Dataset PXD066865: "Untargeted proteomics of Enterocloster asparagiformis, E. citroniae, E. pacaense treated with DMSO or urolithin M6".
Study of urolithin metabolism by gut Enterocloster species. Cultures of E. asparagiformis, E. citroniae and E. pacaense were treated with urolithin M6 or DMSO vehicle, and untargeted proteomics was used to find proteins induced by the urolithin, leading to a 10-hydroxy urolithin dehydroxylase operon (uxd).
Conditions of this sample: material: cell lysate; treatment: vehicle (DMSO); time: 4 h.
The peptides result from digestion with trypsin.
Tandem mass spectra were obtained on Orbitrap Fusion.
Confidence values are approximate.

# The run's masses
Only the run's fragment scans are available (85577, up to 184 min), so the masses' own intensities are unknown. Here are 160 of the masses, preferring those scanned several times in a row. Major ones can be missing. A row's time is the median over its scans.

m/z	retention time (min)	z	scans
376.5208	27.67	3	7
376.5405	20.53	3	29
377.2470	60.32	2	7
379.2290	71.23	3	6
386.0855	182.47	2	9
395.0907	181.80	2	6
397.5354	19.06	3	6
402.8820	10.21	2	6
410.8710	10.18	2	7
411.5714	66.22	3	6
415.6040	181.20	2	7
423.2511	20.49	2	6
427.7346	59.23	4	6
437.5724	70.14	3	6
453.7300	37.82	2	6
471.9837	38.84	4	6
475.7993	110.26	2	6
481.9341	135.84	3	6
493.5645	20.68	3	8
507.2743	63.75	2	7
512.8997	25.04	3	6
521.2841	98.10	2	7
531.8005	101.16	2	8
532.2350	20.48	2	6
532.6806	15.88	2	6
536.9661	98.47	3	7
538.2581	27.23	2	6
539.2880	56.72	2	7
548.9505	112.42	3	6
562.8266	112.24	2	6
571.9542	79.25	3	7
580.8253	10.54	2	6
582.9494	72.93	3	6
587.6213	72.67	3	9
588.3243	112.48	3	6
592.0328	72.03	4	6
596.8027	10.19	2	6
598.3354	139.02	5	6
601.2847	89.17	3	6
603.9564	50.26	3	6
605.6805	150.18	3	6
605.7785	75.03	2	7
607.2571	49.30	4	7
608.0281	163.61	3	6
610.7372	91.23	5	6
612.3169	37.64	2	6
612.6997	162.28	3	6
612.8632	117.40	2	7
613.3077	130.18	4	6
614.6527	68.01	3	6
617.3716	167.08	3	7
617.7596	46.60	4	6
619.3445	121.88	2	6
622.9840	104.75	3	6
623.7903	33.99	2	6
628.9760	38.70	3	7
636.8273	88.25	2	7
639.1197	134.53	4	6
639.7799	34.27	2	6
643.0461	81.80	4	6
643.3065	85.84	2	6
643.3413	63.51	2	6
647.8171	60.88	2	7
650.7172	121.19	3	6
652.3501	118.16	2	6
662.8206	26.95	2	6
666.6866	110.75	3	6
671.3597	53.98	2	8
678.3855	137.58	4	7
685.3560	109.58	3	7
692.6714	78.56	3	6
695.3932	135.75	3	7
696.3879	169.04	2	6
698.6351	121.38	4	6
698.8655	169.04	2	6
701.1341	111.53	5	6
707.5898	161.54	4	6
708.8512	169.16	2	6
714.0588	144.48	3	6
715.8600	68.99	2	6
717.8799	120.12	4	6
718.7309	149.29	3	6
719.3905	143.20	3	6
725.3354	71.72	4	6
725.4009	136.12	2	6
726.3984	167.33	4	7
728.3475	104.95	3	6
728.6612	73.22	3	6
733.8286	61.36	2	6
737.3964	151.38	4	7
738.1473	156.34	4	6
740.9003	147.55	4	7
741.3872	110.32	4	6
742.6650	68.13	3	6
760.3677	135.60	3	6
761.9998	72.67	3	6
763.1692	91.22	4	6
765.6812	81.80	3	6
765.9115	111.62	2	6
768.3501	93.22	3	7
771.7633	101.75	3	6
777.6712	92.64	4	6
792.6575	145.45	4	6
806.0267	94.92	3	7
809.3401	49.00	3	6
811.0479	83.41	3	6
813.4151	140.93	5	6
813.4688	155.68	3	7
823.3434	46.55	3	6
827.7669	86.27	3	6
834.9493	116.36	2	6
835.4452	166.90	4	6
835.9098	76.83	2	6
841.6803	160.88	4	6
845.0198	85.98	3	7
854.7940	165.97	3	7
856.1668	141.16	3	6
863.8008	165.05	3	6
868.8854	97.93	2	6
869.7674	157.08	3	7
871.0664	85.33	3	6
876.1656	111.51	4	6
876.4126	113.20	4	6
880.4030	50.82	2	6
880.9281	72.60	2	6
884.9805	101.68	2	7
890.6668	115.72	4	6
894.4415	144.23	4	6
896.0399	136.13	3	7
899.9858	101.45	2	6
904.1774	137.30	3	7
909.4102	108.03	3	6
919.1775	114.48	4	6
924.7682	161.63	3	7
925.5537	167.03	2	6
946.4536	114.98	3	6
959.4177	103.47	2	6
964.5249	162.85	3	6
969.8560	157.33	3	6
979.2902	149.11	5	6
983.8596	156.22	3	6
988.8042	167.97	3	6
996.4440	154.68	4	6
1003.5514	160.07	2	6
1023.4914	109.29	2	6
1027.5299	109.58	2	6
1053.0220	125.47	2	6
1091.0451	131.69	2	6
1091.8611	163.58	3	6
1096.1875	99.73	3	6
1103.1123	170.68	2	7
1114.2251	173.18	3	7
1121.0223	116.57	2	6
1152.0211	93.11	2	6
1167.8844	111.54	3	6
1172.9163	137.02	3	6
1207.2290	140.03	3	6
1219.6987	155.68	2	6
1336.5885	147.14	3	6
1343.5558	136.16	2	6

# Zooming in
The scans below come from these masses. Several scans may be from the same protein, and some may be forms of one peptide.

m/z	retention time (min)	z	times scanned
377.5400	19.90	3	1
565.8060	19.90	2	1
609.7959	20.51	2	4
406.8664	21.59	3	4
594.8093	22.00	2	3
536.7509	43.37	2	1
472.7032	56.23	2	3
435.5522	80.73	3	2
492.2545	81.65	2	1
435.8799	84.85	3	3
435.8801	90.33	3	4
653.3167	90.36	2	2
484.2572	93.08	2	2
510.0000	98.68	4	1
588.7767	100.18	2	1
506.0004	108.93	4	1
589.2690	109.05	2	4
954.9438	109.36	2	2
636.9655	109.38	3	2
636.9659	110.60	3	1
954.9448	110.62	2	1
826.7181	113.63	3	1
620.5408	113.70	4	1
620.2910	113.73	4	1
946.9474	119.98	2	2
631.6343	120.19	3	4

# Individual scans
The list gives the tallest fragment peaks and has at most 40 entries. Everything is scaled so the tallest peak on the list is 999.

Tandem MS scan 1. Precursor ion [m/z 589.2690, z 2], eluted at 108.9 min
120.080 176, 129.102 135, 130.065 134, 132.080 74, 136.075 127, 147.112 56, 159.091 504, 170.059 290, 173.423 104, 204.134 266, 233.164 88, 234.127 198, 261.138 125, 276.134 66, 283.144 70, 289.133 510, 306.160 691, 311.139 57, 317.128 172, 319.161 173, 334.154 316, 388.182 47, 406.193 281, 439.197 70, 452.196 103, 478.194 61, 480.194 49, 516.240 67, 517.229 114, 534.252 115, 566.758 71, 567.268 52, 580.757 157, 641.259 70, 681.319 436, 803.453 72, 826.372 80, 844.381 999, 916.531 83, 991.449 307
Putative peptide: WFYFQSN[Deamidated]GK
Est. probability: 0.99
Other contenders: none
From: Glucan-binding YG repeat protein (ABID13_002364, A0ABV2FXG7, Enterocloster citroniae)
Fragment assignments: 844.381 is y7; 306.160 is a2; 159.091 is W immonium; 681.319 is y6; 334.154 is b2; 991.449 is y8; 406.193 is y4; 204.134 is y2; 120.080 is F immonium; 319.161 is y3; 580.757 is prec-17(2+); 129.102 is y1-18; 136.075 is Y immonium; 534.252 is y5; 517.229 is y5-17; 826.372 is y7-18; 283.144 is int(FY-28); 439.197 is int(YFQ); 516.240 is y5-18; 276.134 is int(FQ); 478.194 is int(FQSN[Deamidated]); 311.139 is int(FY); 147.112 is y1; 388.182 is y4-18

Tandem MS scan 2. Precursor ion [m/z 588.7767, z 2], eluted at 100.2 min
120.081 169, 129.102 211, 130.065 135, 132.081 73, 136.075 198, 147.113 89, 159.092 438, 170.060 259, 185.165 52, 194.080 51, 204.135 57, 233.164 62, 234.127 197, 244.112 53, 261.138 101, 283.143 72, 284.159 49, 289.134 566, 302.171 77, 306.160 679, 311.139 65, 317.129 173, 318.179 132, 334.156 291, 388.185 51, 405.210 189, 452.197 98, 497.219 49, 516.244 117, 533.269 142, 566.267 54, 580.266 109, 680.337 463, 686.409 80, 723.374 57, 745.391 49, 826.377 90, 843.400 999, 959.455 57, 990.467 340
Compared with scan 1, this peptide measures about 0.98 Da lighter. Shared peaks include that scan's b2, y1 and y2. Moved by the same mass: scan 1's y3 to 318.179, y4 to 405.210, y5 to 533.269, y6 to 680.337, y7 to 843.400.
Putative peptide: WFYFQSNGK
Est. probability: 0.99
Other contenders: none
From: Glucan-binding YG repeat protein (ABID13_002364, A0ABV2FXG7, Enterocloster citroniae)
Fragment assignments: 843.400 is y7; 306.160 is a2; 680.337 is y6; 159.092 is W immonium; 990.467 is y8; 334.156 is b2; 129.102 is y1-18; 136.075 is Y immonium; 405.210 is y4; 120.081 is F immonium; 533.269 is y5; 318.179 is y3; 516.244 is y5-17; 580.266 is prec-17(2+); 826.377 is y7-17; 147.113 is y1; 283.143 is int(FY-28); 311.139 is int(FY); 204.135 is y2; 388.185 is y4-17; 497.219 is b3

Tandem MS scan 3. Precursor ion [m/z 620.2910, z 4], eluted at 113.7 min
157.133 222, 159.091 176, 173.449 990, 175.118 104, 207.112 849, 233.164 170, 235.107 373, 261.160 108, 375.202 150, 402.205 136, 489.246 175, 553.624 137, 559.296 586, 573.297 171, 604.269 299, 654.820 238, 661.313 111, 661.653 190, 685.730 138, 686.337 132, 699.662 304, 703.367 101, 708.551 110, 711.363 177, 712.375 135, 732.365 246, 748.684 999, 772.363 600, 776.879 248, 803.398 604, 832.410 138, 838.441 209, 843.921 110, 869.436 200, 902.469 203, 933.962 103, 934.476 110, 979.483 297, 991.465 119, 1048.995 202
Putative peptide: YAFDDEGKMLYGWVAKDNAER
Est. probability: 0.99
Other contenders: none
From: Glucan-binding YG repeat protein (ABID13_002364, A0ABV2FXG7, Enterocloster citroniae)
Fragment assignments: 748.684 is y19(3+); 207.112 is a2; 803.398 is y7; 772.363 is y20(3+); 235.107 is b2; 699.662 is y18(3+); 604.269 is y5; 776.879 is y13(2+); 732.365 is y6; 654.820 is y11(2+); 902.469 is y8; 1048.995 is y18(2+); 869.436 is y15(2+); 661.653 is y17(3+) 13C; 711.363 is y12(2+); 159.091 is W immonium; 489.246 is y4; 573.297 is y10(2+); 375.202 is y3; 832.410 is y14-17(2+); 402.205 is y7(2+); 991.465 is y17(2+); 661.313 is y17(3+); 175.118 is y1; 933.962 is y16(2+)

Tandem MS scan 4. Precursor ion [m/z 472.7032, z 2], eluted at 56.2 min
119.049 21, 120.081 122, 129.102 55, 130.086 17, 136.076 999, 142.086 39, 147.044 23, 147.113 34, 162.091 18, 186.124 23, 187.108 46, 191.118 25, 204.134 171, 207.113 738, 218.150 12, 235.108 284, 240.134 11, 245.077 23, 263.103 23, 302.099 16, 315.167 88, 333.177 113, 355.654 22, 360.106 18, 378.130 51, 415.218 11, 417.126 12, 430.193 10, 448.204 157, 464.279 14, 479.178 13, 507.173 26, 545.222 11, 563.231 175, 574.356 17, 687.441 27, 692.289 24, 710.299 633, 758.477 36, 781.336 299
Putative peptide: YAFDDEGK
Est. probability: 0.99
Other contenders: none
From: Glucan-binding YG repeat protein (ABID13_002364, A0ABV2FXG7, Enterocloster citroniae)
Fragment assignments: 136.076 is Y immonium; 207.113 is a2; 710.299 is y6; 781.336 is y7; 235.108 is b2; 563.231 is y5; 204.134 is y2; 448.204 is y4; 120.081 is F immonium; 333.177 is y3; 315.167 is y3-18; 129.102 is y1-18; 378.130 is int(FDD); 187.108 is y2-17; 147.113 is y1; 507.173 is int(FDDE); 692.289 is y6-18; 245.077 is int(DE); 186.124 is y2-18; 263.103 is int(FD); 355.654 is y6(2+); 360.106 is int(DDE); 130.086 is y1-17; 302.099 is int(DEG); 417.126 is int(DDEG); 545.222 is y5-18; 430.193 is y4-18

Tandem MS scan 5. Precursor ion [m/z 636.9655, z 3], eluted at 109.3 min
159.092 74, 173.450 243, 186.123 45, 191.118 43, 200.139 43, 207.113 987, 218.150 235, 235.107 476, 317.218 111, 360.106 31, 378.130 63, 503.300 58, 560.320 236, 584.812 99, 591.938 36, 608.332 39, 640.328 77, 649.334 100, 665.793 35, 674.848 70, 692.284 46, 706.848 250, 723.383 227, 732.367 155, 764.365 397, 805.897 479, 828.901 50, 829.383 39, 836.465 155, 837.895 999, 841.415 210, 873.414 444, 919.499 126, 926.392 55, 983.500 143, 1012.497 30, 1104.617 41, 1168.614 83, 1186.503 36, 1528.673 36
Relative to scan 3, this peptide measures about 569.26 Da lighter. Shared peaks include that scan's b2. Moved by the same mass, divided by the ion's charge: that scan's y15(2+) to 584.812 (y10(2+) here), y16(2+) to 649.334 (y11(2+) here), y17(2+) to 706.848 (y12(2+) here), y18(2+) to 764.365 (y13(2+) here).
Putative peptide: YAFDDEGKM[Oxidation]LYGWVAK
Est. probability: 0.99
Other contenders: none
From: Glucan-binding YG repeat protein (ABID13_002364, A0ABV2FXG7, Enterocloster citroniae)
Fragment assignments: 837.895 is y14(2+); 207.113 is a2; 805.897 is y14-64(2+); 235.107 is b2; 873.414 is y15(2+); 764.365 is y13(2+); 706.848 is y12(2+); 560.320 is y5; 218.150 is y2; 723.383 is y6; 841.415 is y15-64(2+); 836.465 is y7; 983.500 is y8; 919.499 is y8-64; 317.218 is y3; 649.334 is y11(2+); 584.812 is y10(2+); 1168.614 is y10; 640.328 is y11-18(2+); 159.092 is W immonium; 674.848 is y12-64(2+); 378.130 is int(FDD); 503.300 is y4; 926.392 is b8; 186.123 is int(GK); 200.139 is y2-18; 1104.617 is y10-64; 829.383 is y14-17(2+); 1186.503 is b10; 1528.673 is b13-64; 360.106 is int(DDE)

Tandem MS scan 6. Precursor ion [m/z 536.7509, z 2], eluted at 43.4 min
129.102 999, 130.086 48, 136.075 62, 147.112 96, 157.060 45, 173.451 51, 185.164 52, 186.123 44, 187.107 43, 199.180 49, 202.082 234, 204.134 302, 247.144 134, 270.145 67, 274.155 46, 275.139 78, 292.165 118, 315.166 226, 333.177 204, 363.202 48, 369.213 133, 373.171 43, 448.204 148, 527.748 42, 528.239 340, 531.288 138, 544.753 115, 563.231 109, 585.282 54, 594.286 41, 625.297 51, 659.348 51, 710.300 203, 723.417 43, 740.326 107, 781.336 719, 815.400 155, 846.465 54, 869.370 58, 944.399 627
Against scan 4, the neutral mass is about 128.10 Da heavier. The peaks in common include that scan's y1, y2, y3, y4, y5, y6 and y7. Shifted by that mass: that scan's b2 to 363.202 (b3 here).
Putative peptide: KYAFDDEGK
Est. probability: 0.99
Other contenders: none
From: Glucan-binding YG repeat protein (ABID13_002364, A0ABV2FXG7, Enterocloster citroniae)
Fragment assignments: 129.102 is y1-18; 781.336 is y7; 944.399 is y8; 528.239 is prec-17(2+); 204.134 is y2; 315.166 is y3-18; 333.177 is y3; 710.300 is y6; 448.204 is y4; 292.165 is b2; 563.231 is y5; 740.326 is b6; 147.112 is y1; 275.139 is b2-17; 136.075 is Y immonium; 869.370 is b7; 625.297 is b5; 130.086 is y1-17; 363.202 is b3; 274.155 is b2-18; 186.123 is y2-18; 187.107 is y2-17; 527.748 is prec-18(2+)

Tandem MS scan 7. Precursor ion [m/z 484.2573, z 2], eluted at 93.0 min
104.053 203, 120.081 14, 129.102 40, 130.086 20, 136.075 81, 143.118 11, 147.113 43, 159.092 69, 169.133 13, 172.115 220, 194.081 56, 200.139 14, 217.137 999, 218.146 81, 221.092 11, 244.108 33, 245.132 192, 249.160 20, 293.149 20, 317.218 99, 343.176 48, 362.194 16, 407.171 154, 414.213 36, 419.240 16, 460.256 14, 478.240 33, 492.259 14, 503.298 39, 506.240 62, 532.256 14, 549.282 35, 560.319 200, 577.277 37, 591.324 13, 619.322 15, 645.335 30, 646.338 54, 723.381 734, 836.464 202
Relative to scan 5, this peptide measures about 941.37 Da lighter. Shared peaks include scan 5's y3, y4, y5, y6 and y7. Moved by the same mass: that scan's b10 to 245.132 (b2 here).
Putative peptide: MLYGWVAK
Est. probability: 0.99
Other contenders: none
From: Glucan-binding YG repeat protein (ABID13_002364, A0ABV2FXG7, Enterocloster citroniae)
Fragment assignments: 217.137 is a2; 723.381 is y6; 104.053 is M immonium; 836.464 is y7; 560.319 is y5; 245.132 is b2; 407.171 is int(YGW); 317.218 is y3; 136.075 is Y immonium; 159.092 is W immonium; 506.240 is int(YGWV); 343.176 is int(GWV); 147.113 is y1; 129.102 is y1-18; 503.298 is y4; 414.213 is int(GWVA); 244.108 is int(GW); 130.086 is y1-17; 362.194 is y6(2+); 200.139 is y2-18; 221.092 is int(YG)

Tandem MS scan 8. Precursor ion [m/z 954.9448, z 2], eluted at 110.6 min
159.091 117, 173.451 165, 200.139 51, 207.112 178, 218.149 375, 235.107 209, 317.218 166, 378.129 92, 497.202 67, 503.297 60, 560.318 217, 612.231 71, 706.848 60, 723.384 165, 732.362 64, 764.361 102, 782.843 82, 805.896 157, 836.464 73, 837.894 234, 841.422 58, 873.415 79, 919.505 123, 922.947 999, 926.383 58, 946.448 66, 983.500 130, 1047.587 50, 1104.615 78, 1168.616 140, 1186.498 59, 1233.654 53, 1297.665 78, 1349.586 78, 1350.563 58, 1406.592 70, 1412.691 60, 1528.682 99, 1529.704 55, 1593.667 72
Same neutral mass as scan 5, in a different charge state. The peaks in common include that scan's y6, y7, y8, y10, y12(2+), y13(2+), y14(2+) and y15(2+).
Putative peptide: YAFDDEGKM[Oxidation]LYGWVAK
Est. probability: 0.99
Other contenders: none
From: Glucan-binding YG repeat protein (ABID13_002364, A0ABV2FXG7, Enterocloster citroniae)
Fragment assignments: 922.947 is prec-64(2+); 218.149 is y2; 837.894 is y14(2+); 560.318 is y5; 235.107 is b2; 207.112 is a2; 317.218 is y3; 723.384 is y6; 805.896 is y14-64(2+); 1168.616 is y10; 983.500 is y8; 919.505 is y8-64; 159.091 is W immonium; 764.361 is y13(2+); 1528.682 is b13-64; 378.129 is int(FDD); 873.415 is y15(2+); 1297.665 is y11; 1349.586 is b11; 1104.615 is y10-64; 836.464 is y7; 612.231 is b5; 1406.592 is b12; 497.202 is b4; 732.362 is y13-64(2+); 706.848 is y12(2+); 1412.691 is y12; 503.297 is y4; 1186.498 is b10; 926.383 is b8; 1233.654 is y11-64; 200.139 is y2-18

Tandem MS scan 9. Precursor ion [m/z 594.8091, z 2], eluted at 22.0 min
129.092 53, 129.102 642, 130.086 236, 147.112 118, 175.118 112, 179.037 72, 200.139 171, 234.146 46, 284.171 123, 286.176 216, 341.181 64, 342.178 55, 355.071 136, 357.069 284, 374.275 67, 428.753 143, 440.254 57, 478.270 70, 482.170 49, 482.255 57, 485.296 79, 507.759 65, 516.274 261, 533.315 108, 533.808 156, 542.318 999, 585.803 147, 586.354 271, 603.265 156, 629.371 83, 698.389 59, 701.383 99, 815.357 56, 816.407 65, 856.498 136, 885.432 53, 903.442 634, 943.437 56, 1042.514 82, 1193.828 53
Putative peptide: VK[Carboxymethyl]SDDPDKVK
Est. probability: 0.60
Other contenders: none
From: Glucan-binding YG repeat protein (ABID13_002364, A0ABV2FXG7, Enterocloster citroniae), if the peptide is right
Fragment assignments: 129.102 is y1-18; 903.442 is y8; 586.354 is y5; 130.086 is y1-17; 286.176 is b2; 603.265 is b5; 585.803 is prec-18(2+); 147.112 is y1; 701.383 is y6; 1042.514 is b9; 374.275 is y3; 816.407 is y7; 341.181 is int(PDK); 815.357 is b7; 943.437 is b8; 885.432 is y8-18

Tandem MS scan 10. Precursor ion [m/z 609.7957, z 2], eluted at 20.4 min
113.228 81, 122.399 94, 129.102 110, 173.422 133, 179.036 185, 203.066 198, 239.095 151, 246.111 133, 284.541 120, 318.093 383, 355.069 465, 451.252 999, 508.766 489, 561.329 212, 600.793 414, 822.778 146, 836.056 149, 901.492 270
Putative peptide: SDDPDKVK[Carboxymethyl]EK
Est. probability: 0.35
Other contenders: none
From: Glucan-binding YG repeat protein (ABID13_002364, A0ABV2FXG7, Enterocloster citroniae), if the peptide is right
Fragment assignments: 451.252 is y7(2+); 508.766 is y8(2+); 600.793 is prec-18(2+); 318.093 is b3; 901.492 is y7; 561.329 is y4; 203.066 is b2; 129.102 is y1-18

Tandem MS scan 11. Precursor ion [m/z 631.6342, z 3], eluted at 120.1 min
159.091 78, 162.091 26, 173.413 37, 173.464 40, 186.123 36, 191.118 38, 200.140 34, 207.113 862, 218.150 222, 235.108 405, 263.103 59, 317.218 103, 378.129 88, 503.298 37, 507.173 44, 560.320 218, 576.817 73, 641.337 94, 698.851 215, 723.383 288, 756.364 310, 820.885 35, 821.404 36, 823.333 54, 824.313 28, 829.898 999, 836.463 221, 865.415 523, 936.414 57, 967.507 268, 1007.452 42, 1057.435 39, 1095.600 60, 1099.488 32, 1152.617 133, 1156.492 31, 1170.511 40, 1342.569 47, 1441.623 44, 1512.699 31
Relative to scan 5, this peptide measures about 15.99 Da lighter. Recurring here: scan 5's b2, y2, y3, y4, y5, y6 and y7. Shifted by that mass, divided by the ion's charge: scan 5's b10 to 1170.511, y8 to 967.507, y10 to 1152.617, y10(2+) to 576.817, y11(2+) to 641.337.
Putative peptide: YAFDDEGKMLYGWVAK
Est. probability: 0.99
Other contenders: none
From: Glucan-binding YG repeat protein (ABID13_002364, A0ABV2FXG7, Enterocloster citroniae)
Fragment assignments: 829.898 is y14(2+); 207.113 is a2; 865.415 is y15(2+); 235.108 is b2; 756.364 is y13(2+); 723.383 is y6; 967.507 is y8; 218.150 is y2; 836.463 is y7; 560.320 is y5; 698.851 is y12(2+); 1152.617 is y10; 317.218 is y3; 641.337 is y11(2+); 378.129 is int(FDD); 159.091 is W immonium; 576.817 is y10(2+); 1095.600 is y9; 263.103 is int(FD); 507.173 is int(FDDE); 1170.511 is b10; 1057.435 is b9; 503.298 is y4; 186.123 is int(GK); 820.885 is y14-18(2+); 200.140 is y2-18

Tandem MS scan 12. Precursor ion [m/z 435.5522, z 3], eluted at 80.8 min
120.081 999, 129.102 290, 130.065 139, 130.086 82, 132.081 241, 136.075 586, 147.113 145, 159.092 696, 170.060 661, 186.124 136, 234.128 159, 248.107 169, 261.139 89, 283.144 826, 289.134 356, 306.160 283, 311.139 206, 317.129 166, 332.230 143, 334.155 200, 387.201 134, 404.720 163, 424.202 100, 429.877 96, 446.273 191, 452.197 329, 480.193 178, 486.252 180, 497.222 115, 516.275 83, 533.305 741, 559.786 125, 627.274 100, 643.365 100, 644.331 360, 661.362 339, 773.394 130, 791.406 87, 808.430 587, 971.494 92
Compared with scan 2, this peptide measures about 128.10 Da heavier. Shared peaks include that scan's b2, b3 and y1. Shifted by that mass: that scan's y2 to 332.230 (y3 here), y3 to 446.273 (y4 here), y4 to 533.305 (y5 here), y5 to 661.362 (y6 here), y6 to 808.430 (y7 here).
Putative peptide: WFYFQSNGKK
Est. probability: 0.99
Other contenders: none
From: Glucan-binding YG repeat protein (ABID13_002364, A0ABV2FXG7, Enterocloster citroniae)
Fragment assignments: 120.081 is F immonium; 283.144 is int(FY-28); 533.305 is y5; 159.092 is W immonium; 808.430 is y7; 136.075 is Y immonium; 644.331 is y6-17; 661.362 is y6; 129.102 is y1-18; 306.160 is a2; 311.139 is int(FY); 334.155 is b2; 446.273 is y4; 486.252 is y8(2+); 404.720 is y7(2+); 147.113 is y1; 332.230 is y3; 186.124 is int(GK); 387.201 is int(SNGK); 559.786 is y9(2+); 497.222 is b3; 429.877 is prec-17(3+); 971.494 is y8; 791.406 is y7-17; 516.275 is y5-17; 130.086 is y1-17

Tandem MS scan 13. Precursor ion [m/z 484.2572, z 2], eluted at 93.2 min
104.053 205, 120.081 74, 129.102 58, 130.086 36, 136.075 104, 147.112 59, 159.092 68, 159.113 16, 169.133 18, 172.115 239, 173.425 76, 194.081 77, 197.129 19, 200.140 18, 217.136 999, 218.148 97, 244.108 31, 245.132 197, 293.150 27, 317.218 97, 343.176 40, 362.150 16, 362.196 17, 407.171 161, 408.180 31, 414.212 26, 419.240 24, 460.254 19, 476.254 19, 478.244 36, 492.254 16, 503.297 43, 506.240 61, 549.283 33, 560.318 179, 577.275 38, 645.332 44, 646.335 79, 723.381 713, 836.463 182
The same precursor as scan 7 and at about the same time. Shared peaks include that scan's b2, y1, y3, y4, y5, y6, y6(2+) and y7.
Putative peptide: MLYGWVAK
Est. probability: 0.99
Other contenders: none
From: Glucan-binding YG repeat protein (ABID13_002364, A0ABV2FXG7, Enterocloster citroniae)
Fragment assignments: 217.136 is a2; 723.381 is y6; 104.053 is M immonium; 245.132 is b2; 836.463 is y7; 560.318 is y5; 407.171 is int(YGW); 136.075 is Y immonium; 317.218 is y3; 218.148 is y2; 159.092 is W immonium; 506.240 is int(YGWV); 147.112 is y1; 129.102 is y1-18; 503.297 is y4; 343.176 is int(GWV); 130.086 is y1-17; 244.108 is int(GW); 414.212 is int(GWVA); 200.140 is y2-18; 362.196 is y6(2+)

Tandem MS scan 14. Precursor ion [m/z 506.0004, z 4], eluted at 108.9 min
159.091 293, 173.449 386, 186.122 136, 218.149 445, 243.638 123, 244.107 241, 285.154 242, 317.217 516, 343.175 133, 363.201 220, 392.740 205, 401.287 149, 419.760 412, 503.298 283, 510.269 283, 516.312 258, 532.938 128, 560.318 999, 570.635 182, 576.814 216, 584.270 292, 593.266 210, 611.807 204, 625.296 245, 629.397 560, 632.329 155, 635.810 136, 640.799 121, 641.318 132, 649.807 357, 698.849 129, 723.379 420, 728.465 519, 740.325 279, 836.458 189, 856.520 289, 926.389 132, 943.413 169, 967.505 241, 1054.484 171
Compared with scan 11, the neutral mass is about 128.09 Da heavier. The peaks in common include scan 11's y3, y4, y5, y6, y7, y8, y10(2+) and y12(2+). Moved by the same mass: that scan's b2 to 363.201 (b3 here).
Putative peptide: KYAFDDEGKMLYGWVAK
Est. probability: 0.99
Other contenders: none
From: Glucan-binding YG repeat protein (ABID13_002364, A0ABV2FXG7, Enterocloster citroniae)
Fragment assignments: 560.318 is y5; 317.217 is y3; 218.149 is y2; 723.379 is y6; 649.807 is b11(2+); 159.091 is W immonium; 510.269 is b4; 503.298 is y4; 740.325 is b6; 625.296 is b5; 967.505 is y8; 244.107 is int(GW); 363.201 is b3; 576.814 is y10(2+); 593.266 is b10(2+); 836.458 is y7; 1054.484 is b9; 632.329 is y11-18(2+); 186.122 is int(GK); 343.175 is int(GWV); 926.389 is b8; 698.849 is y12(2+); 243.638 is y4-17(2+); 640.799 is b11-18(2+)

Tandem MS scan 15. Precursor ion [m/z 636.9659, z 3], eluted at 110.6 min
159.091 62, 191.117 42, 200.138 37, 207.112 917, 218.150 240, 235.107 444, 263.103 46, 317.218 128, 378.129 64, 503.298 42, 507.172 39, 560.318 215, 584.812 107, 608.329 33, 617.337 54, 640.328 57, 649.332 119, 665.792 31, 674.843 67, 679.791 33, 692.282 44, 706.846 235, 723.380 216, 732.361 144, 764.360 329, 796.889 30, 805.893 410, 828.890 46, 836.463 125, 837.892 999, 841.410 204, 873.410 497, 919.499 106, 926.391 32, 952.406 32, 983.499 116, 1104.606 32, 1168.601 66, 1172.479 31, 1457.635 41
The same neutral mass as scan 8, in a different charge state and at about the same time. The peaks in common include scan 8's y5, y6, y7, y8, y12(2+), y13(2+), y14(2+) and y15(2+).
Putative peptide: YAFDDEGKM[Oxidation]LYGWVAK
Est. probability: 0.99
Other contenders: none
From: Glucan-binding YG repeat protein (ABID13_002364, A0ABV2FXG7, Enterocloster citroniae)
Fragment assignments: 837.892 is y14(2+); 207.112 is a2; 873.410 is y15(2+); 235.107 is b2; 805.893 is y14-64(2+); 764.360 is y13(2+); 218.150 is y2; 706.846 is y12(2+); 723.380 is y6; 560.318 is y5; 841.410 is y15-64(2+); 732.361 is y13-64(2+); 317.218 is y3; 836.463 is y7; 649.332 is y11(2+); 983.499 is y8; 584.812 is y10(2+); 919.499 is y8-64; 674.843 is y12-64(2+); 378.129 is int(FDD); 159.091 is W immonium; 640.328 is y11-18(2+); 617.337 is y11-64(2+); 828.890 is y14-18(2+); 263.103 is int(FD); 503.298 is y4; 507.172 is int(FDDE); 200.138 is y2-18; 926.391 is b8

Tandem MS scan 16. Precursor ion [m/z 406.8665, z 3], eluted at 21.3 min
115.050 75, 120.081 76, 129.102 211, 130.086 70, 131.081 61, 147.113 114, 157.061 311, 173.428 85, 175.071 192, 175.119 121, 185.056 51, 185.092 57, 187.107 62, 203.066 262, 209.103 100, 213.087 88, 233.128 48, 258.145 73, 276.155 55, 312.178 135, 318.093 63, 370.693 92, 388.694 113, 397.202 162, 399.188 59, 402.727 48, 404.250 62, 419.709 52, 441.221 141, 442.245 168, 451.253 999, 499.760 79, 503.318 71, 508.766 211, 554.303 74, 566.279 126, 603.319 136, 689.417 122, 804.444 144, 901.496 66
Putative peptide: SDDPDK[Carboxymethyl]VKEK
Est. probability: 0.75
Other contenders: none
From: Glucan-binding YG repeat protein (ABID13_002364, A0ABV2FXG7, Enterocloster citroniae), if the peptide is right
Fragment assignments: 451.253 is y7(2+); 203.066 is b2; 508.766 is y8(2+); 129.102 is y1-18; 175.071 is a2; 442.245 is y7-18(2+); 804.444 is y6; 566.279 is y9(2+); 689.417 is y5; 147.113 is y1; 213.087 is int(DP); 499.760 is y8-18(2+); 258.145 is y2-18; 503.318 is y4; 130.086 is y1-17; 901.496 is y7; 318.093 is b3; 404.250 is y3; 399.188 is int(PDK[Carboxymethyl]); 185.092 is int(DP-28); 276.155 is y2; 185.056 is b2-18; 402.727 is y6(2+)

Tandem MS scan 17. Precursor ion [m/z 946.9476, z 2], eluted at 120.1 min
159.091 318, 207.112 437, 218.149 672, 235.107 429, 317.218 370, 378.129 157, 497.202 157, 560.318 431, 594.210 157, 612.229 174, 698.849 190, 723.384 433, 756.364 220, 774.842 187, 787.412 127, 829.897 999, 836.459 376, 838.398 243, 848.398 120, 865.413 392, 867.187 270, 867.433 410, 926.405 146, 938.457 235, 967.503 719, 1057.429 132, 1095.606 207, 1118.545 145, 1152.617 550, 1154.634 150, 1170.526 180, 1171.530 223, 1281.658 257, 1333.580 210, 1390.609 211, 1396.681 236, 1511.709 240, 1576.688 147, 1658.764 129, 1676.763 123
Same neutral mass as scan 11, at another charge and at about the same time. Recurring here: scan 11's y7, y8, y9, y10, y12(2+), y13(2+), y14(2+) and y15(2+).
Putative peptide: YAFDDEGKMLYGWVAK
Est. probability: 0.99
Other contenders: none
From: Glucan-binding YG repeat protein (ABID13_002364, A0ABV2FXG7, Enterocloster citroniae)
Fragment assignments: 829.897 is y14(2+); 967.503 is y8; 218.149 is y2; 1152.617 is y10; 207.112 is a2; 723.384 is y6; 560.318 is y5; 235.107 is b2; 865.413 is y15(2+); 836.459 is y7; 317.218 is y3; 159.091 is W immonium; 1281.658 is y11; 1511.709 is y13; 1396.681 is y12; 1171.530 is b10 13C; 756.364 is y13(2+); 1390.609 is b12; 1333.580 is b11; 1095.606 is y9; 698.849 is y12(2+); 1170.526 is b10; 612.229 is b5; 497.202 is b4; 594.210 is b5-18; 378.129 is int(FDD); 1576.688 is b13; 926.405 is b8; 1057.429 is b9; 1658.764 is y14

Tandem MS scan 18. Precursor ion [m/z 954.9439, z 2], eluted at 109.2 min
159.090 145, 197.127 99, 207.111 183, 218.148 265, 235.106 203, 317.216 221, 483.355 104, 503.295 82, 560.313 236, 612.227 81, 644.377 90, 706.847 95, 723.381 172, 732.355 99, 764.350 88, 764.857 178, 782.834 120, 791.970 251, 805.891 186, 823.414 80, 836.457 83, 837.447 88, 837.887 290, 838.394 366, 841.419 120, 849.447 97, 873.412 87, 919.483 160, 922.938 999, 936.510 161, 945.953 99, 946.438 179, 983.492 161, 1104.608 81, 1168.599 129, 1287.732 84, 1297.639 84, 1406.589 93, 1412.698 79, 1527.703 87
Same neutral mass as scan 5, in a different charge state and at about the same time. Shared peaks include scan 5's y6, y7, y8, y10, y12(2+), y13(2+), y14(2+) and y15(2+).
Putative peptide: YAFDDEGKM[Oxidation]LYGWVAK
Est. probability: 0.99
Other contenders: none
From: Glucan-binding YG repeat protein (ABID13_002364, A0ABV2FXG7, Enterocloster citroniae)
Fragment assignments: 922.938 is prec-64(2+); 838.394 is y14(2+) 13C; 837.887 is y14(2+); 218.148 is y2; 560.313 is y5; 317.216 is y3; 235.106 is b2; 805.891 is y14-64(2+); 207.111 is a2; 946.438 is prec-17(2+); 723.381 is y6; 983.492 is y8; 159.090 is W immonium; 1168.599 is y10; 732.355 is y13-64(2+); 945.953 is prec-18(2+); 706.847 is y12(2+); 1406.589 is b12; 764.350 is y13(2+); 873.412 is y15(2+); 1527.703 is y13; 1297.639 is y11; 836.457 is y7; 503.295 is y4; 612.227 is b5; 1104.608 is y10-64; 1412.698 is y12

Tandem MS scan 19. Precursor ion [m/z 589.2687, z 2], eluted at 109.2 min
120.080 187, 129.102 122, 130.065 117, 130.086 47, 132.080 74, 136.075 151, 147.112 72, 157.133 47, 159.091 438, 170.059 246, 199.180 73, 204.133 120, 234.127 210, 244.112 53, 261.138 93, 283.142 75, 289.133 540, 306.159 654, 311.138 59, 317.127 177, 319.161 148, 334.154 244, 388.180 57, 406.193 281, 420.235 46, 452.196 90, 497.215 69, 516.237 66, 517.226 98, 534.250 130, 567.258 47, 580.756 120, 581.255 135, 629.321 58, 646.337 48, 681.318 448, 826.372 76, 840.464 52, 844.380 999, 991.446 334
The same precursor as scan 1 and at about the same time. Recurring here: scan 1's y1, y2, y3, y4, y5, y6, y7 and y8.
Putative peptide: WFYFQSN[Deamidated]GK
Est. probability: 0.99
Other contenders: none
From: Glucan-binding YG repeat protein (ABID13_002364, A0ABV2FXG7, Enterocloster citroniae)
Fragment assignments: 844.380 is y7; 306.159 is a2; 681.318 is y6; 159.091 is W immonium; 991.446 is y8; 406.193 is y4; 334.154 is b2; 120.080 is F immonium; 136.075 is Y immonium; 319.161 is y3; 581.255 is prec-17(2+) 13C; 534.250 is y5; 129.102 is y1-18; 580.756 is prec-17(2+); 204.133 is y2; 517.226 is y5-17; 826.372 is y7-18; 283.142 is int(FY-28); 147.112 is y1; 497.215 is b3; 516.237 is y5-18; 311.138 is int(FY); 388.180 is y4-18; 130.086 is y1-17

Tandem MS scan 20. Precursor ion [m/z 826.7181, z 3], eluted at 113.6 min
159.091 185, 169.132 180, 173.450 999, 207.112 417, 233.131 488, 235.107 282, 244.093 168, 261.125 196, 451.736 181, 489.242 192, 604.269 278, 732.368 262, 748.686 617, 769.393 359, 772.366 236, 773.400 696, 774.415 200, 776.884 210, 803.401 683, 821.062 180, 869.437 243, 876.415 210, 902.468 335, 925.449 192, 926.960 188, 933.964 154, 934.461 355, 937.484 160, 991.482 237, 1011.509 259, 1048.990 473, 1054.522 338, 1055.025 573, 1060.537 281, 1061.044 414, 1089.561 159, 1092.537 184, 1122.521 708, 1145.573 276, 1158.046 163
Same neutral mass as scan 3, in a different charge state and at about the same time. The peaks in common include that scan's y8, y13(2+), y15(2+), y16(2+), y17(2+), y18(2+), y19(3+) and y20(3+).
Putative peptide: YAFDDEGKMLYGWVAKDNAER
Est. probability: 0.99
Other contenders: none
From: Glucan-binding YG repeat protein (ABID13_002364, A0ABV2FXG7, Enterocloster citroniae)
Fragment assignments: 1122.521 is y19(2+); 803.401 is y7; 748.686 is y19(3+); 1048.990 is y18(2+); 207.112 is a2; 902.468 is y8; 235.107 is b2; 604.269 is y5; 1145.573 is y10; 732.368 is y6; 869.437 is y15(2+); 991.482 is y17(2+); 772.366 is y20(3+); 776.884 is y13(2+); 489.242 is y4; 925.449 is y16-17(2+); 159.091 is W immonium; 451.736 is y8(2+); 1158.046 is y20(2+); 933.964 is y16(2+)

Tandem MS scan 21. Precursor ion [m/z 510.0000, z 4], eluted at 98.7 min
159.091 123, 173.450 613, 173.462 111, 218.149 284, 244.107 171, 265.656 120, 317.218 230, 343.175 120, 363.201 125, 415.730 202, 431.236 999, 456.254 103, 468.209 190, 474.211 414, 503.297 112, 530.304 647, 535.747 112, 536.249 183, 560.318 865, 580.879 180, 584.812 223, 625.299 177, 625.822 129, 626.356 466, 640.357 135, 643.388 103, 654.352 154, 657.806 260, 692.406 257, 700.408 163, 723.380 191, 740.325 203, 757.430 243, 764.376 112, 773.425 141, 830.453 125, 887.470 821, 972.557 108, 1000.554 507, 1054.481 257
Relative to scan 14, the neutral mass is about 16.00 Da heavier. Recurring here: scan 14's b5, b6, b9, y2, y3, y4, y5 and y6. Shifted by that mass, divided by the ion's charge: that scan's b11(2+) to 657.806, y10(2+) to 584.812.
Putative peptide: KYAFDDEGKM[Oxidation]LYGWVAK
Est. probability: 0.99
Other contenders: none
From: Glucan-binding YG repeat protein (ABID13_002364, A0ABV2FXG7, Enterocloster citroniae)
Fragment assignments: 560.318 is y5; 218.149 is y2; 657.806 is b11(2+); 1054.481 is b9; 317.218 is y3; 584.812 is y10(2+); 740.325 is b6; 723.380 is y6; 625.299 is b5; 363.201 is b3; 159.091 is W immonium; 343.175 is int(GWV); 503.297 is y4

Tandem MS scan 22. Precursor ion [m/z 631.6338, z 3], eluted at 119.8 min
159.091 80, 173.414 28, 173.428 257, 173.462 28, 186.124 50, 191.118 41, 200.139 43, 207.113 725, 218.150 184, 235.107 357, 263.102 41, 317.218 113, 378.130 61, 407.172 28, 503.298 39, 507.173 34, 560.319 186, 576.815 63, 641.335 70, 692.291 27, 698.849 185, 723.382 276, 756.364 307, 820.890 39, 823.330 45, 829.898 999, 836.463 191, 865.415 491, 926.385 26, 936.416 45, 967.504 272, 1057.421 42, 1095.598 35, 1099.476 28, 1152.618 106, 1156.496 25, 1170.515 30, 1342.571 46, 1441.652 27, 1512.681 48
The same neutral mass as scan 17, in a different charge state and at about the same time. Shared peaks include scan 17's y7, y8, y9, y10, y12(2+), y13(2+), y14(2+) and y15(2+).
Putative peptide: YAFDDEGKMLYGWVAK
Est. probability: 0.99
Other contenders: none
From: Glucan-binding YG repeat protein (ABID13_002364, A0ABV2FXG7, Enterocloster citroniae)
Fragment assignments: 829.898 is y14(2+); 207.113 is a2; 865.415 is y15(2+); 235.107 is b2; 756.364 is y13(2+); 723.382 is y6; 967.504 is y8; 836.463 is y7; 560.319 is y5; 698.849 is y12(2+); 218.150 is y2; 317.218 is y3; 1152.618 is y10; 159.091 is W immonium; 641.335 is y11(2+); 576.815 is y10(2+); 378.130 is int(FDD); 186.124 is int(GK); 200.139 is y2-18; 1057.421 is b9; 263.102 is int(FD); 503.298 is y4; 820.890 is y14-18(2+); 1095.598 is y9; 507.173 is int(FDDE); 1170.515 is b10; 407.172 is int(YGW); 926.385 is b8

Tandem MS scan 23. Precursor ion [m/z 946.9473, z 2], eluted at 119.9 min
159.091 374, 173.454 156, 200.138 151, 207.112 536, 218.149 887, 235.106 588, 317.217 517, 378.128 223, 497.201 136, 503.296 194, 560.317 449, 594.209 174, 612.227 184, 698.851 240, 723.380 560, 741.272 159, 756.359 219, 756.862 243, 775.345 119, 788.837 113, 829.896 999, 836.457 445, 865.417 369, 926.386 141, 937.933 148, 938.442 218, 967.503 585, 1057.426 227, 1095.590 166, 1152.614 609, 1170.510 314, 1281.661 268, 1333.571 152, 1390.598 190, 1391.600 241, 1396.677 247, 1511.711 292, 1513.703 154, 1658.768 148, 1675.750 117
The same neutral mass as scan 22, at another charge and at about the same time. Shared peaks include that scan's y7, y8, y9, y10, y12(2+), y13(2+), y14(2+) and y15(2+).
Putative peptide: YAFDDEGKMLYGWVAK
Est. probability: 0.99
Other contenders: none
From: Glucan-binding YG repeat protein (ABID13_002364, A0ABV2FXG7, Enterocloster citroniae)
Fragment assignments: 829.896 is y14(2+); 218.149 is y2; 1152.614 is y10; 235.106 is b2; 967.503 is y8; 723.380 is y6; 207.112 is a2; 317.217 is y3; 560.317 is y5; 836.457 is y7; 159.091 is W immonium; 865.417 is y15(2+); 1170.510 is b10; 1511.711 is y13; 1281.661 is y11; 1396.677 is y12; 756.862 is y13(2+) 13C; 1391.600 is b12 13C; 698.851 is y12(2+); 1057.426 is b9; 378.128 is int(FDD); 756.359 is y13(2+); 938.442 is prec-18(2+) 13C; 503.296 is y4; 1390.598 is b12; 612.227 is b5; 1095.590 is y9; 741.272 is b6; 1333.571 is b11; 200.138 is y2-18; 937.933 is prec-18(2+); 1658.768 is y14; 926.386 is b8; 497.201 is b4; 1675.750 is b14; 788.837 is b13(2+)

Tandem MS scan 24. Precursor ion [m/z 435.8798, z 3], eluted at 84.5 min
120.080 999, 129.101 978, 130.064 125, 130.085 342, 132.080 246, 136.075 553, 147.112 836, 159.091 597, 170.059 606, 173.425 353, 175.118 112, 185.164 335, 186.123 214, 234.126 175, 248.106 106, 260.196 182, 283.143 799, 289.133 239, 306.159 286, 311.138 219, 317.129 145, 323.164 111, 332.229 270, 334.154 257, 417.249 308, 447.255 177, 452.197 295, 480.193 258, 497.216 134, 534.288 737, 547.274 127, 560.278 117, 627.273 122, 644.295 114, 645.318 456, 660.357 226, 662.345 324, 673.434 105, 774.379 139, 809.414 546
Compared with scan 12, this peptide measures about 0.98 Da heavier. Recurring here: scan 12's b2, b3, y1 and y3. Shifted by that mass, divided by the ion's charge: scan 12's y4 to 447.255, y5 to 534.288, y6 to 662.345, y7 to 809.414, y9(2+) to 560.278.
Putative peptide: WFYFQSN[Deamidated]GKK
Est. probability: 0.99
Other contenders: none
From: Glucan-binding YG repeat protein (ABID13_002364, A0ABV2FXG7, Enterocloster citroniae)
Fragment assignments: 120.080 is F immonium; 129.101 is y1-18; 147.112 is y1; 283.143 is int(FY-28); 534.288 is y5; 159.091 is W immonium; 136.075 is Y immonium; 809.414 is y7; 645.318 is y6-17; 130.085 is y1-17; 662.345 is y6; 306.159 is a2; 332.229 is y3; 334.154 is b2; 311.138 is int(FY); 186.123 is int(GK); 447.255 is y4; 497.216 is b3; 560.278 is y9(2+); 323.164 is y6-17(2+)

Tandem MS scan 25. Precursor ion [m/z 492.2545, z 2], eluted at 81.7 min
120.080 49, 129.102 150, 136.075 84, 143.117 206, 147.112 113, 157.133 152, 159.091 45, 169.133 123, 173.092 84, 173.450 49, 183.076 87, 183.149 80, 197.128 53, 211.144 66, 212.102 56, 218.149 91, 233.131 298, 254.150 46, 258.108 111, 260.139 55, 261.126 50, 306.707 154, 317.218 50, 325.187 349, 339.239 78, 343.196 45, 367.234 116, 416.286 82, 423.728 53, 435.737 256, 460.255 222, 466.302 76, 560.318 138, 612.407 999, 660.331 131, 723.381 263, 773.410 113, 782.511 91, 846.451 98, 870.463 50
Relative to scan 7, this peptide measures about 15.99 Da heavier. Shared peaks include scan 7's y1, y3, y5 and y6. Moved by the same mass: scan 7's b2 to 261.126.
Putative peptide: M[Oxidation]LYGWVAK
Est. probability: 0.99
Other contenders: none
From: Glucan-binding YG repeat protein (ABID13_002364, A0ABV2FXG7, Enterocloster citroniae)
Fragment assignments: 233.131 is a2; 723.381 is y6; 460.255 is prec-64(2+); 129.102 is y1-18; 560.318 is y5; 147.112 is y1; 218.149 is y2; 136.075 is Y immonium; 197.128 is b2-64; 317.218 is y3; 261.126 is b2; 159.091 is W immonium
Likely co-fragmented peptide: EAGIPVGIVK, 2+, precursor 491.80. Ions: 258.108 is b3; 416.286 is y4; 612.407 is y6; 782.511 is y8

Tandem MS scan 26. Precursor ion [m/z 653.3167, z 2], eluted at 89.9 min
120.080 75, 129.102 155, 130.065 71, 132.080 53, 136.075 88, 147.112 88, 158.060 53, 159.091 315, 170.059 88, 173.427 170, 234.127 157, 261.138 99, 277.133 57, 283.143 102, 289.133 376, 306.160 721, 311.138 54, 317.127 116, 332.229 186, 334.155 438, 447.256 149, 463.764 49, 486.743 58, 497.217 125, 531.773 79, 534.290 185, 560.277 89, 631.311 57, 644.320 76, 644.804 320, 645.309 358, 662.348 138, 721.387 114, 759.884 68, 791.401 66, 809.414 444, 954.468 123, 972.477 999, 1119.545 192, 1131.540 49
Same neutral mass as scan 24, at another charge, but 5 min later. The peaks in common include that scan's b3, y1, y3, y4, y5, y6, y7 and y9(2+).
Putative peptide: WFYFQSN[Deamidated]GKK
Est. probability: 0.99
Other contenders: none
From: Glucan-binding YG repeat protein (ABID13_002364, A0ABV2FXG7, Enterocloster citroniae)
Fragment assignments: 972.477 is y8; 306.160 is a2; 809.414 is y7; 334.155 is b2; 645.309 is prec-17(2+) 13C; 644.804 is prec-17(2+); 159.091 is W immonium; 1119.545 is y9; 332.229 is y3; 534.290 is y5; 129.102 is y1-18; 447.256 is y4; 662.348 is y6; 497.217 is b3; 954.468 is y8-18; 283.143 is int(FY-28); 560.277 is y9(2+); 147.112 is y1; 136.075 is Y immonium; 120.080 is F immonium; 791.401 is y7-18; 486.743 is y8(2+); 311.138 is int(FY)

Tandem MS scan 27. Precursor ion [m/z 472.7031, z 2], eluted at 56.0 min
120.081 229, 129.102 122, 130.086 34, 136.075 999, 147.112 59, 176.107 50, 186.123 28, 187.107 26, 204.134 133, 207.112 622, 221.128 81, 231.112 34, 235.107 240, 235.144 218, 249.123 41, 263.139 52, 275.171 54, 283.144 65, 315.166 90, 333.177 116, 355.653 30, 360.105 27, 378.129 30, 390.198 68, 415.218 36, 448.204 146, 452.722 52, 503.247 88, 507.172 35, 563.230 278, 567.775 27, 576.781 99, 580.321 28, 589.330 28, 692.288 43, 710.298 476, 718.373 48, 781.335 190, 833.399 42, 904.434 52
Same precursor as scan 4 and at about the same time. Recurring here: that scan's y1, y2, y3, y4, y5, y6, y6(2+) and y7.
Putative peptide: YAFDDEGK
Est. probability: 0.99
Other contenders: none
From: Glucan-binding YG repeat protein (ABID13_002364, A0ABV2FXG7, Enterocloster citroniae)
Fragment assignments: 136.075 is Y immonium; 207.112 is a2; 710.298 is y6; 563.230 is y5; 235.107 is b2; 120.081 is F immonium; 781.335 is y7; 448.204 is y4; 204.134 is y2; 129.102 is y1-18; 333.177 is y3; 315.166 is y3-18; 147.112 is y1; 692.288 is y6-18; 507.172 is int(FDDE); 130.086 is y1-17; 378.129 is int(FDD); 355.653 is y6(2+); 186.123 is y2-18; 360.105 is int(DDE); 187.107 is y2-17
Likely co-fragmented peptide: VYFTADEAKDAGK, 3+, precursor 472.23. Ions: 263.139 is b2; 275.171 is y3; 390.198 is y4; 589.330 is y6; 718.373 is y7; 833.399 is y8; 904.434 is y9

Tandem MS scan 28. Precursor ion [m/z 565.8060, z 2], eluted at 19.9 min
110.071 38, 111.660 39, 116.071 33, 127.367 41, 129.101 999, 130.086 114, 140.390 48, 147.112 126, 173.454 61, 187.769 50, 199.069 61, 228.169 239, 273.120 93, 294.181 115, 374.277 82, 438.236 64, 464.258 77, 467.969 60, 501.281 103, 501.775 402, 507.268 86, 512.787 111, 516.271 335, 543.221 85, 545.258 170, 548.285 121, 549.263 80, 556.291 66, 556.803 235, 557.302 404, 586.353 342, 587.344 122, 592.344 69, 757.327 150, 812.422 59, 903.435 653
Putative peptide: VKSDDPDKVK
Est. probability: 0.99
Other contenders: none
From: Glucan-binding YG repeat protein (ABID13_002364, A0ABV2FXG7, Enterocloster citroniae)
Fragment assignments: 129.101 is y1-18; 903.435 is y8; 586.353 is y5; 516.271 is y9(2+); 228.169 is b2; 556.803 is prec-18(2+); 545.258 is b5; 757.327 is b7; 147.112 is y1; 130.086 is y1-17; 507.268 is y9-18(2+); 374.277 is y3

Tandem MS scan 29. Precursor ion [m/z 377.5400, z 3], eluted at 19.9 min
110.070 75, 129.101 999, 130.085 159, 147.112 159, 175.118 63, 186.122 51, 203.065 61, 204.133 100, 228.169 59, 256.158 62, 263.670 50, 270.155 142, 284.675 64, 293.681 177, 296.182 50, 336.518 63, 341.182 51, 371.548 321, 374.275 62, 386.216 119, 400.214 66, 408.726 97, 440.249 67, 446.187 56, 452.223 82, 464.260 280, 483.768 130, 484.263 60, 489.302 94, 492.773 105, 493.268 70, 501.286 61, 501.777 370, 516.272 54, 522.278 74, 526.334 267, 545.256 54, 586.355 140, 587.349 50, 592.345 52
Same neutral mass as scan 28, in a different charge state and at about the same time. Recurring here: that scan's b2, b5, y1, y3, y5 and y9(2+).
Putative peptide: VKSDDPDKVK
Est. probability: 0.99
Other contenders: none
From: Glucan-binding YG repeat protein (ABID13_002364, A0ABV2FXG7, Enterocloster citroniae)
Fragment assignments: 129.101 is y1-18; 293.681 is y5(2+); 147.112 is y1; 130.085 is y1-17; 586.355 is y5; 489.302 is y4; 452.223 is y8(2+); 440.249 is int(PDKV); 284.675 is y5-18(2+); 374.275 is y3; 228.169 is b2; 446.187 is int(KSDD); 516.272 is y9(2+); 545.256 is b5; 341.182 is int(PDK)

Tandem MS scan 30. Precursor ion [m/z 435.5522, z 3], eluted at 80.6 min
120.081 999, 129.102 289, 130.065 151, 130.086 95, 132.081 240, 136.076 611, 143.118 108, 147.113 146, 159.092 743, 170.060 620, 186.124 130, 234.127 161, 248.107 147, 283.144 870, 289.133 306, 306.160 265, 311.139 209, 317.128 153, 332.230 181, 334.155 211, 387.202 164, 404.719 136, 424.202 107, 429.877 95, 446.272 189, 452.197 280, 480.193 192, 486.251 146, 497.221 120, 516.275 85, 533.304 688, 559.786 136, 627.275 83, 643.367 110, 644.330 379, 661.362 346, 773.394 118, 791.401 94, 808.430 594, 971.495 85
The same precursor as scan 12 and at about the same time. Shared peaks include scan 12's y4, y5, y6, y7, y7(2+), y8, y8(2+) and y9(2+).
Putative peptide: WFYFQSNGKK
Est. probability: 0.99
Other contenders: none
From: Glucan-binding YG repeat protein (ABID13_002364, A0ABV2FXG7, Enterocloster citroniae)
Fragment assignments: 120.081 is F immonium; 283.144 is int(FY-28); 159.092 is W immonium; 533.304 is y5; 136.076 is Y immonium; 808.430 is y7; 644.330 is y6-17; 661.362 is y6; 129.102 is y1-18; 306.160 is a2; 334.155 is b2; 311.139 is int(FY); 446.272 is y4; 332.230 is y3; 387.202 is int(SNGK); 486.251 is y8(2+); 147.113 is y1; 559.786 is y9(2+); 404.719 is y7(2+); 186.124 is int(GK); 497.221 is b3; 429.877 is prec-17(3+); 130.086 is y1-17; 791.401 is y7-17; 516.275 is y5-17; 971.495 is y8

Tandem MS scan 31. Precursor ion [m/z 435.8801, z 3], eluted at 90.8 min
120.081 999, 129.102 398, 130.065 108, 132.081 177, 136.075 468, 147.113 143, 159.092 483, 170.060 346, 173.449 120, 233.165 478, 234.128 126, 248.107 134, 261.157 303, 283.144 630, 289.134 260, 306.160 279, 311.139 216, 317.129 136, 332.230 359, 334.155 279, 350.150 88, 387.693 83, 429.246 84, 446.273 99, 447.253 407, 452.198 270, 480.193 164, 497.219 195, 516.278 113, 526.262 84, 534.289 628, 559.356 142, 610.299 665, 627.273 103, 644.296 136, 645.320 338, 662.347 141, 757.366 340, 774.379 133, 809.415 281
The same neutral mass as scan 26, in a different charge state. The peaks in common include that scan's b2, b3, y1, y3, y4, y5, y6 and y7.
Putative peptide: WFYFQSN[Deamidated]GKK
Est. probability: 0.95
Other contenders: none
From: Glucan-binding YG repeat protein (ABID13_002364, A0ABV2FXG7, Enterocloster citroniae)
Fragment assignments: 120.081 is F immonium; 283.144 is int(FY-28); 534.289 is y5; 159.092 is W immonium; 136.075 is Y immonium; 447.253 is y4; 129.102 is y1-18; 332.230 is y3; 645.320 is y6-17; 809.415 is y7; 306.160 is a2; 334.155 is b2; 311.139 is int(FY); 497.219 is b3; 147.113 is y1; 662.347 is y6; 516.278 is y5-18; 429.246 is y4-18

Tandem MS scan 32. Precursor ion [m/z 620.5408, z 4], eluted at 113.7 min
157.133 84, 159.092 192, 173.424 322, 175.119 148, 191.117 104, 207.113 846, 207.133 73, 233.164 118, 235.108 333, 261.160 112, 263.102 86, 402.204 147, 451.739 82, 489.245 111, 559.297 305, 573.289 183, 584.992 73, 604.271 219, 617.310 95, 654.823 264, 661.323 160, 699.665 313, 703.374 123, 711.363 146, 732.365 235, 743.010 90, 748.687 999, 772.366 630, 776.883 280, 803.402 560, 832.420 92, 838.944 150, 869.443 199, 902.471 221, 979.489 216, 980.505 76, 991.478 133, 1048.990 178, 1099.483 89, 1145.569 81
Putative peptide: YAFDDEGKMLYGWVAKDNAER at M+1
Est. probability: 0.99
Other contenders: none
From: Glucan-binding YG repeat protein (ABID13_002364, A0ABV2FXG7, Enterocloster citroniae)
Fragment assignments: 748.687 is y19(3+); 207.113 is a2; 772.366 is y20(3+); 803.402 is y7; 235.108 is b2; 699.665 is y18(3+); 776.883 is y13(2+); 654.823 is y11(2+); 732.365 is y6; 902.471 is y8; 604.271 is y5; 869.443 is y15(2+); 159.092 is W immonium; 573.289 is y10(2+); 1048.990 is y18(2+); 661.323 is y17(3+); 175.119 is y1; 402.204 is y7(2+); 711.363 is y12(2+); 991.478 is y17(2+); 489.245 is y4; 832.420 is y14-17(2+); 263.102 is int(FD); 451.739 is y8(2+); 1145.569 is y10

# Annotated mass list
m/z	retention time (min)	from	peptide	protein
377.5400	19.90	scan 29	VKSDDPDKVK	Glucan-binding YG repeat protein (A0ABV2FXG7)
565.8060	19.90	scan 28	VKSDDPDKVK	Glucan-binding YG repeat protein (A0ABV2FXG7)
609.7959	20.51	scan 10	SDDPDKVK[Carboxymethyl]EK (only a guess)	Glucan-binding YG repeat protein (A0ABV2FXG7), if the peptide is right
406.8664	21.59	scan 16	SDDPDK[Carboxymethyl]VKEK (uncertain)	Glucan-binding YG repeat protein (A0ABV2FXG7), if the peptide is right
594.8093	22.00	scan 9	VK[Carboxymethyl]SDDPDKVK (uncertain)	Glucan-binding YG repeat protein (A0ABV2FXG7), if the peptide is right
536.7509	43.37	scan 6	KYAFDDEGK	Glucan-binding YG repeat protein (A0ABV2FXG7)
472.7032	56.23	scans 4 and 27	YAFDDEGK	Glucan-binding YG repeat protein (A0ABV2FXG7)
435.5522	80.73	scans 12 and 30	WFYFQSNGKK	Glucan-binding YG repeat protein (A0ABV2FXG7)
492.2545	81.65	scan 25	M[Oxidation]LYGWVAK	Glucan-binding YG repeat protein (A0ABV2FXG7)
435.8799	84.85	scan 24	WFYFQSN[Deamidated]GKK	Glucan-binding YG repeat protein (A0ABV2FXG7)
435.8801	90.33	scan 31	WFYFQSN[Deamidated]GKK	Glucan-binding YG repeat protein (A0ABV2FXG7)
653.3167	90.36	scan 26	WFYFQSN[Deamidated]GKK	Glucan-binding YG repeat protein (A0ABV2FXG7)
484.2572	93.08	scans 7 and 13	MLYGWVAK	Glucan-binding YG repeat protein (A0ABV2FXG7)
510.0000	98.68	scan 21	KYAFDDEGKM[Oxidation]LYGWVAK	Glucan-binding YG repeat protein (A0ABV2FXG7)
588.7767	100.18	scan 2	WFYFQSNGK	Glucan-binding YG repeat protein (A0ABV2FXG7)
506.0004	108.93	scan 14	KYAFDDEGKMLYGWVAK	Glucan-binding YG repeat protein (A0ABV2FXG7)
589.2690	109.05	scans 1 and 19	WFYFQSN[Deamidated]GK	Glucan-binding YG repeat protein (A0ABV2FXG7)
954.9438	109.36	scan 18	YAFDDEGKM[Oxidation]LYGWVAK	Glucan-binding YG repeat protein (A0ABV2FXG7)
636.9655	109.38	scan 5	YAFDDEGKM[Oxidation]LYGWVAK	Glucan-binding YG repeat protein (A0ABV2FXG7)
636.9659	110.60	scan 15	YAFDDEGKM[Oxidation]LYGWVAK	Glucan-binding YG repeat protein (A0ABV2FXG7)
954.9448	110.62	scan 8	YAFDDEGKM[Oxidation]LYGWVAK	Glucan-binding YG repeat protein (A0ABV2FXG7)
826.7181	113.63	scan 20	YAFDDEGKMLYGWVAKDNAER	Glucan-binding YG repeat protein (A0ABV2FXG7)
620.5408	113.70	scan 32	YAFDDEGKMLYGWVAKDNAER at M+1	Glucan-binding YG repeat protein (A0ABV2FXG7)
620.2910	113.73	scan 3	YAFDDEGKMLYGWVAKDNAER	Glucan-binding YG repeat protein (A0ABV2FXG7)
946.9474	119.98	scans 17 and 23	YAFDDEGKMLYGWVAK	Glucan-binding YG repeat protein (A0ABV2FXG7)
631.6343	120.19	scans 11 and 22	YAFDDEGKMLYGWVAK	Glucan-binding YG repeat protein (A0ABV2FXG7)

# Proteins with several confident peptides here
- Scans 1, 2, 3, 4, 5, 6, 7, 8, 11, 12, 13, 14, 15, 17, 18, 19, 20, 21, 22, 23, 24, 25, 26, 27, 28, 29, 30, 31 and 32: 9 peptides of Glucan-binding YG repeat protein (ABID13_002364, A0ABV2FXG7, Enterocloster citroniae). These scans cover residues 138-159 and 218-237 of its 583 residues. Scans 9, 10 and 16 may belong here too.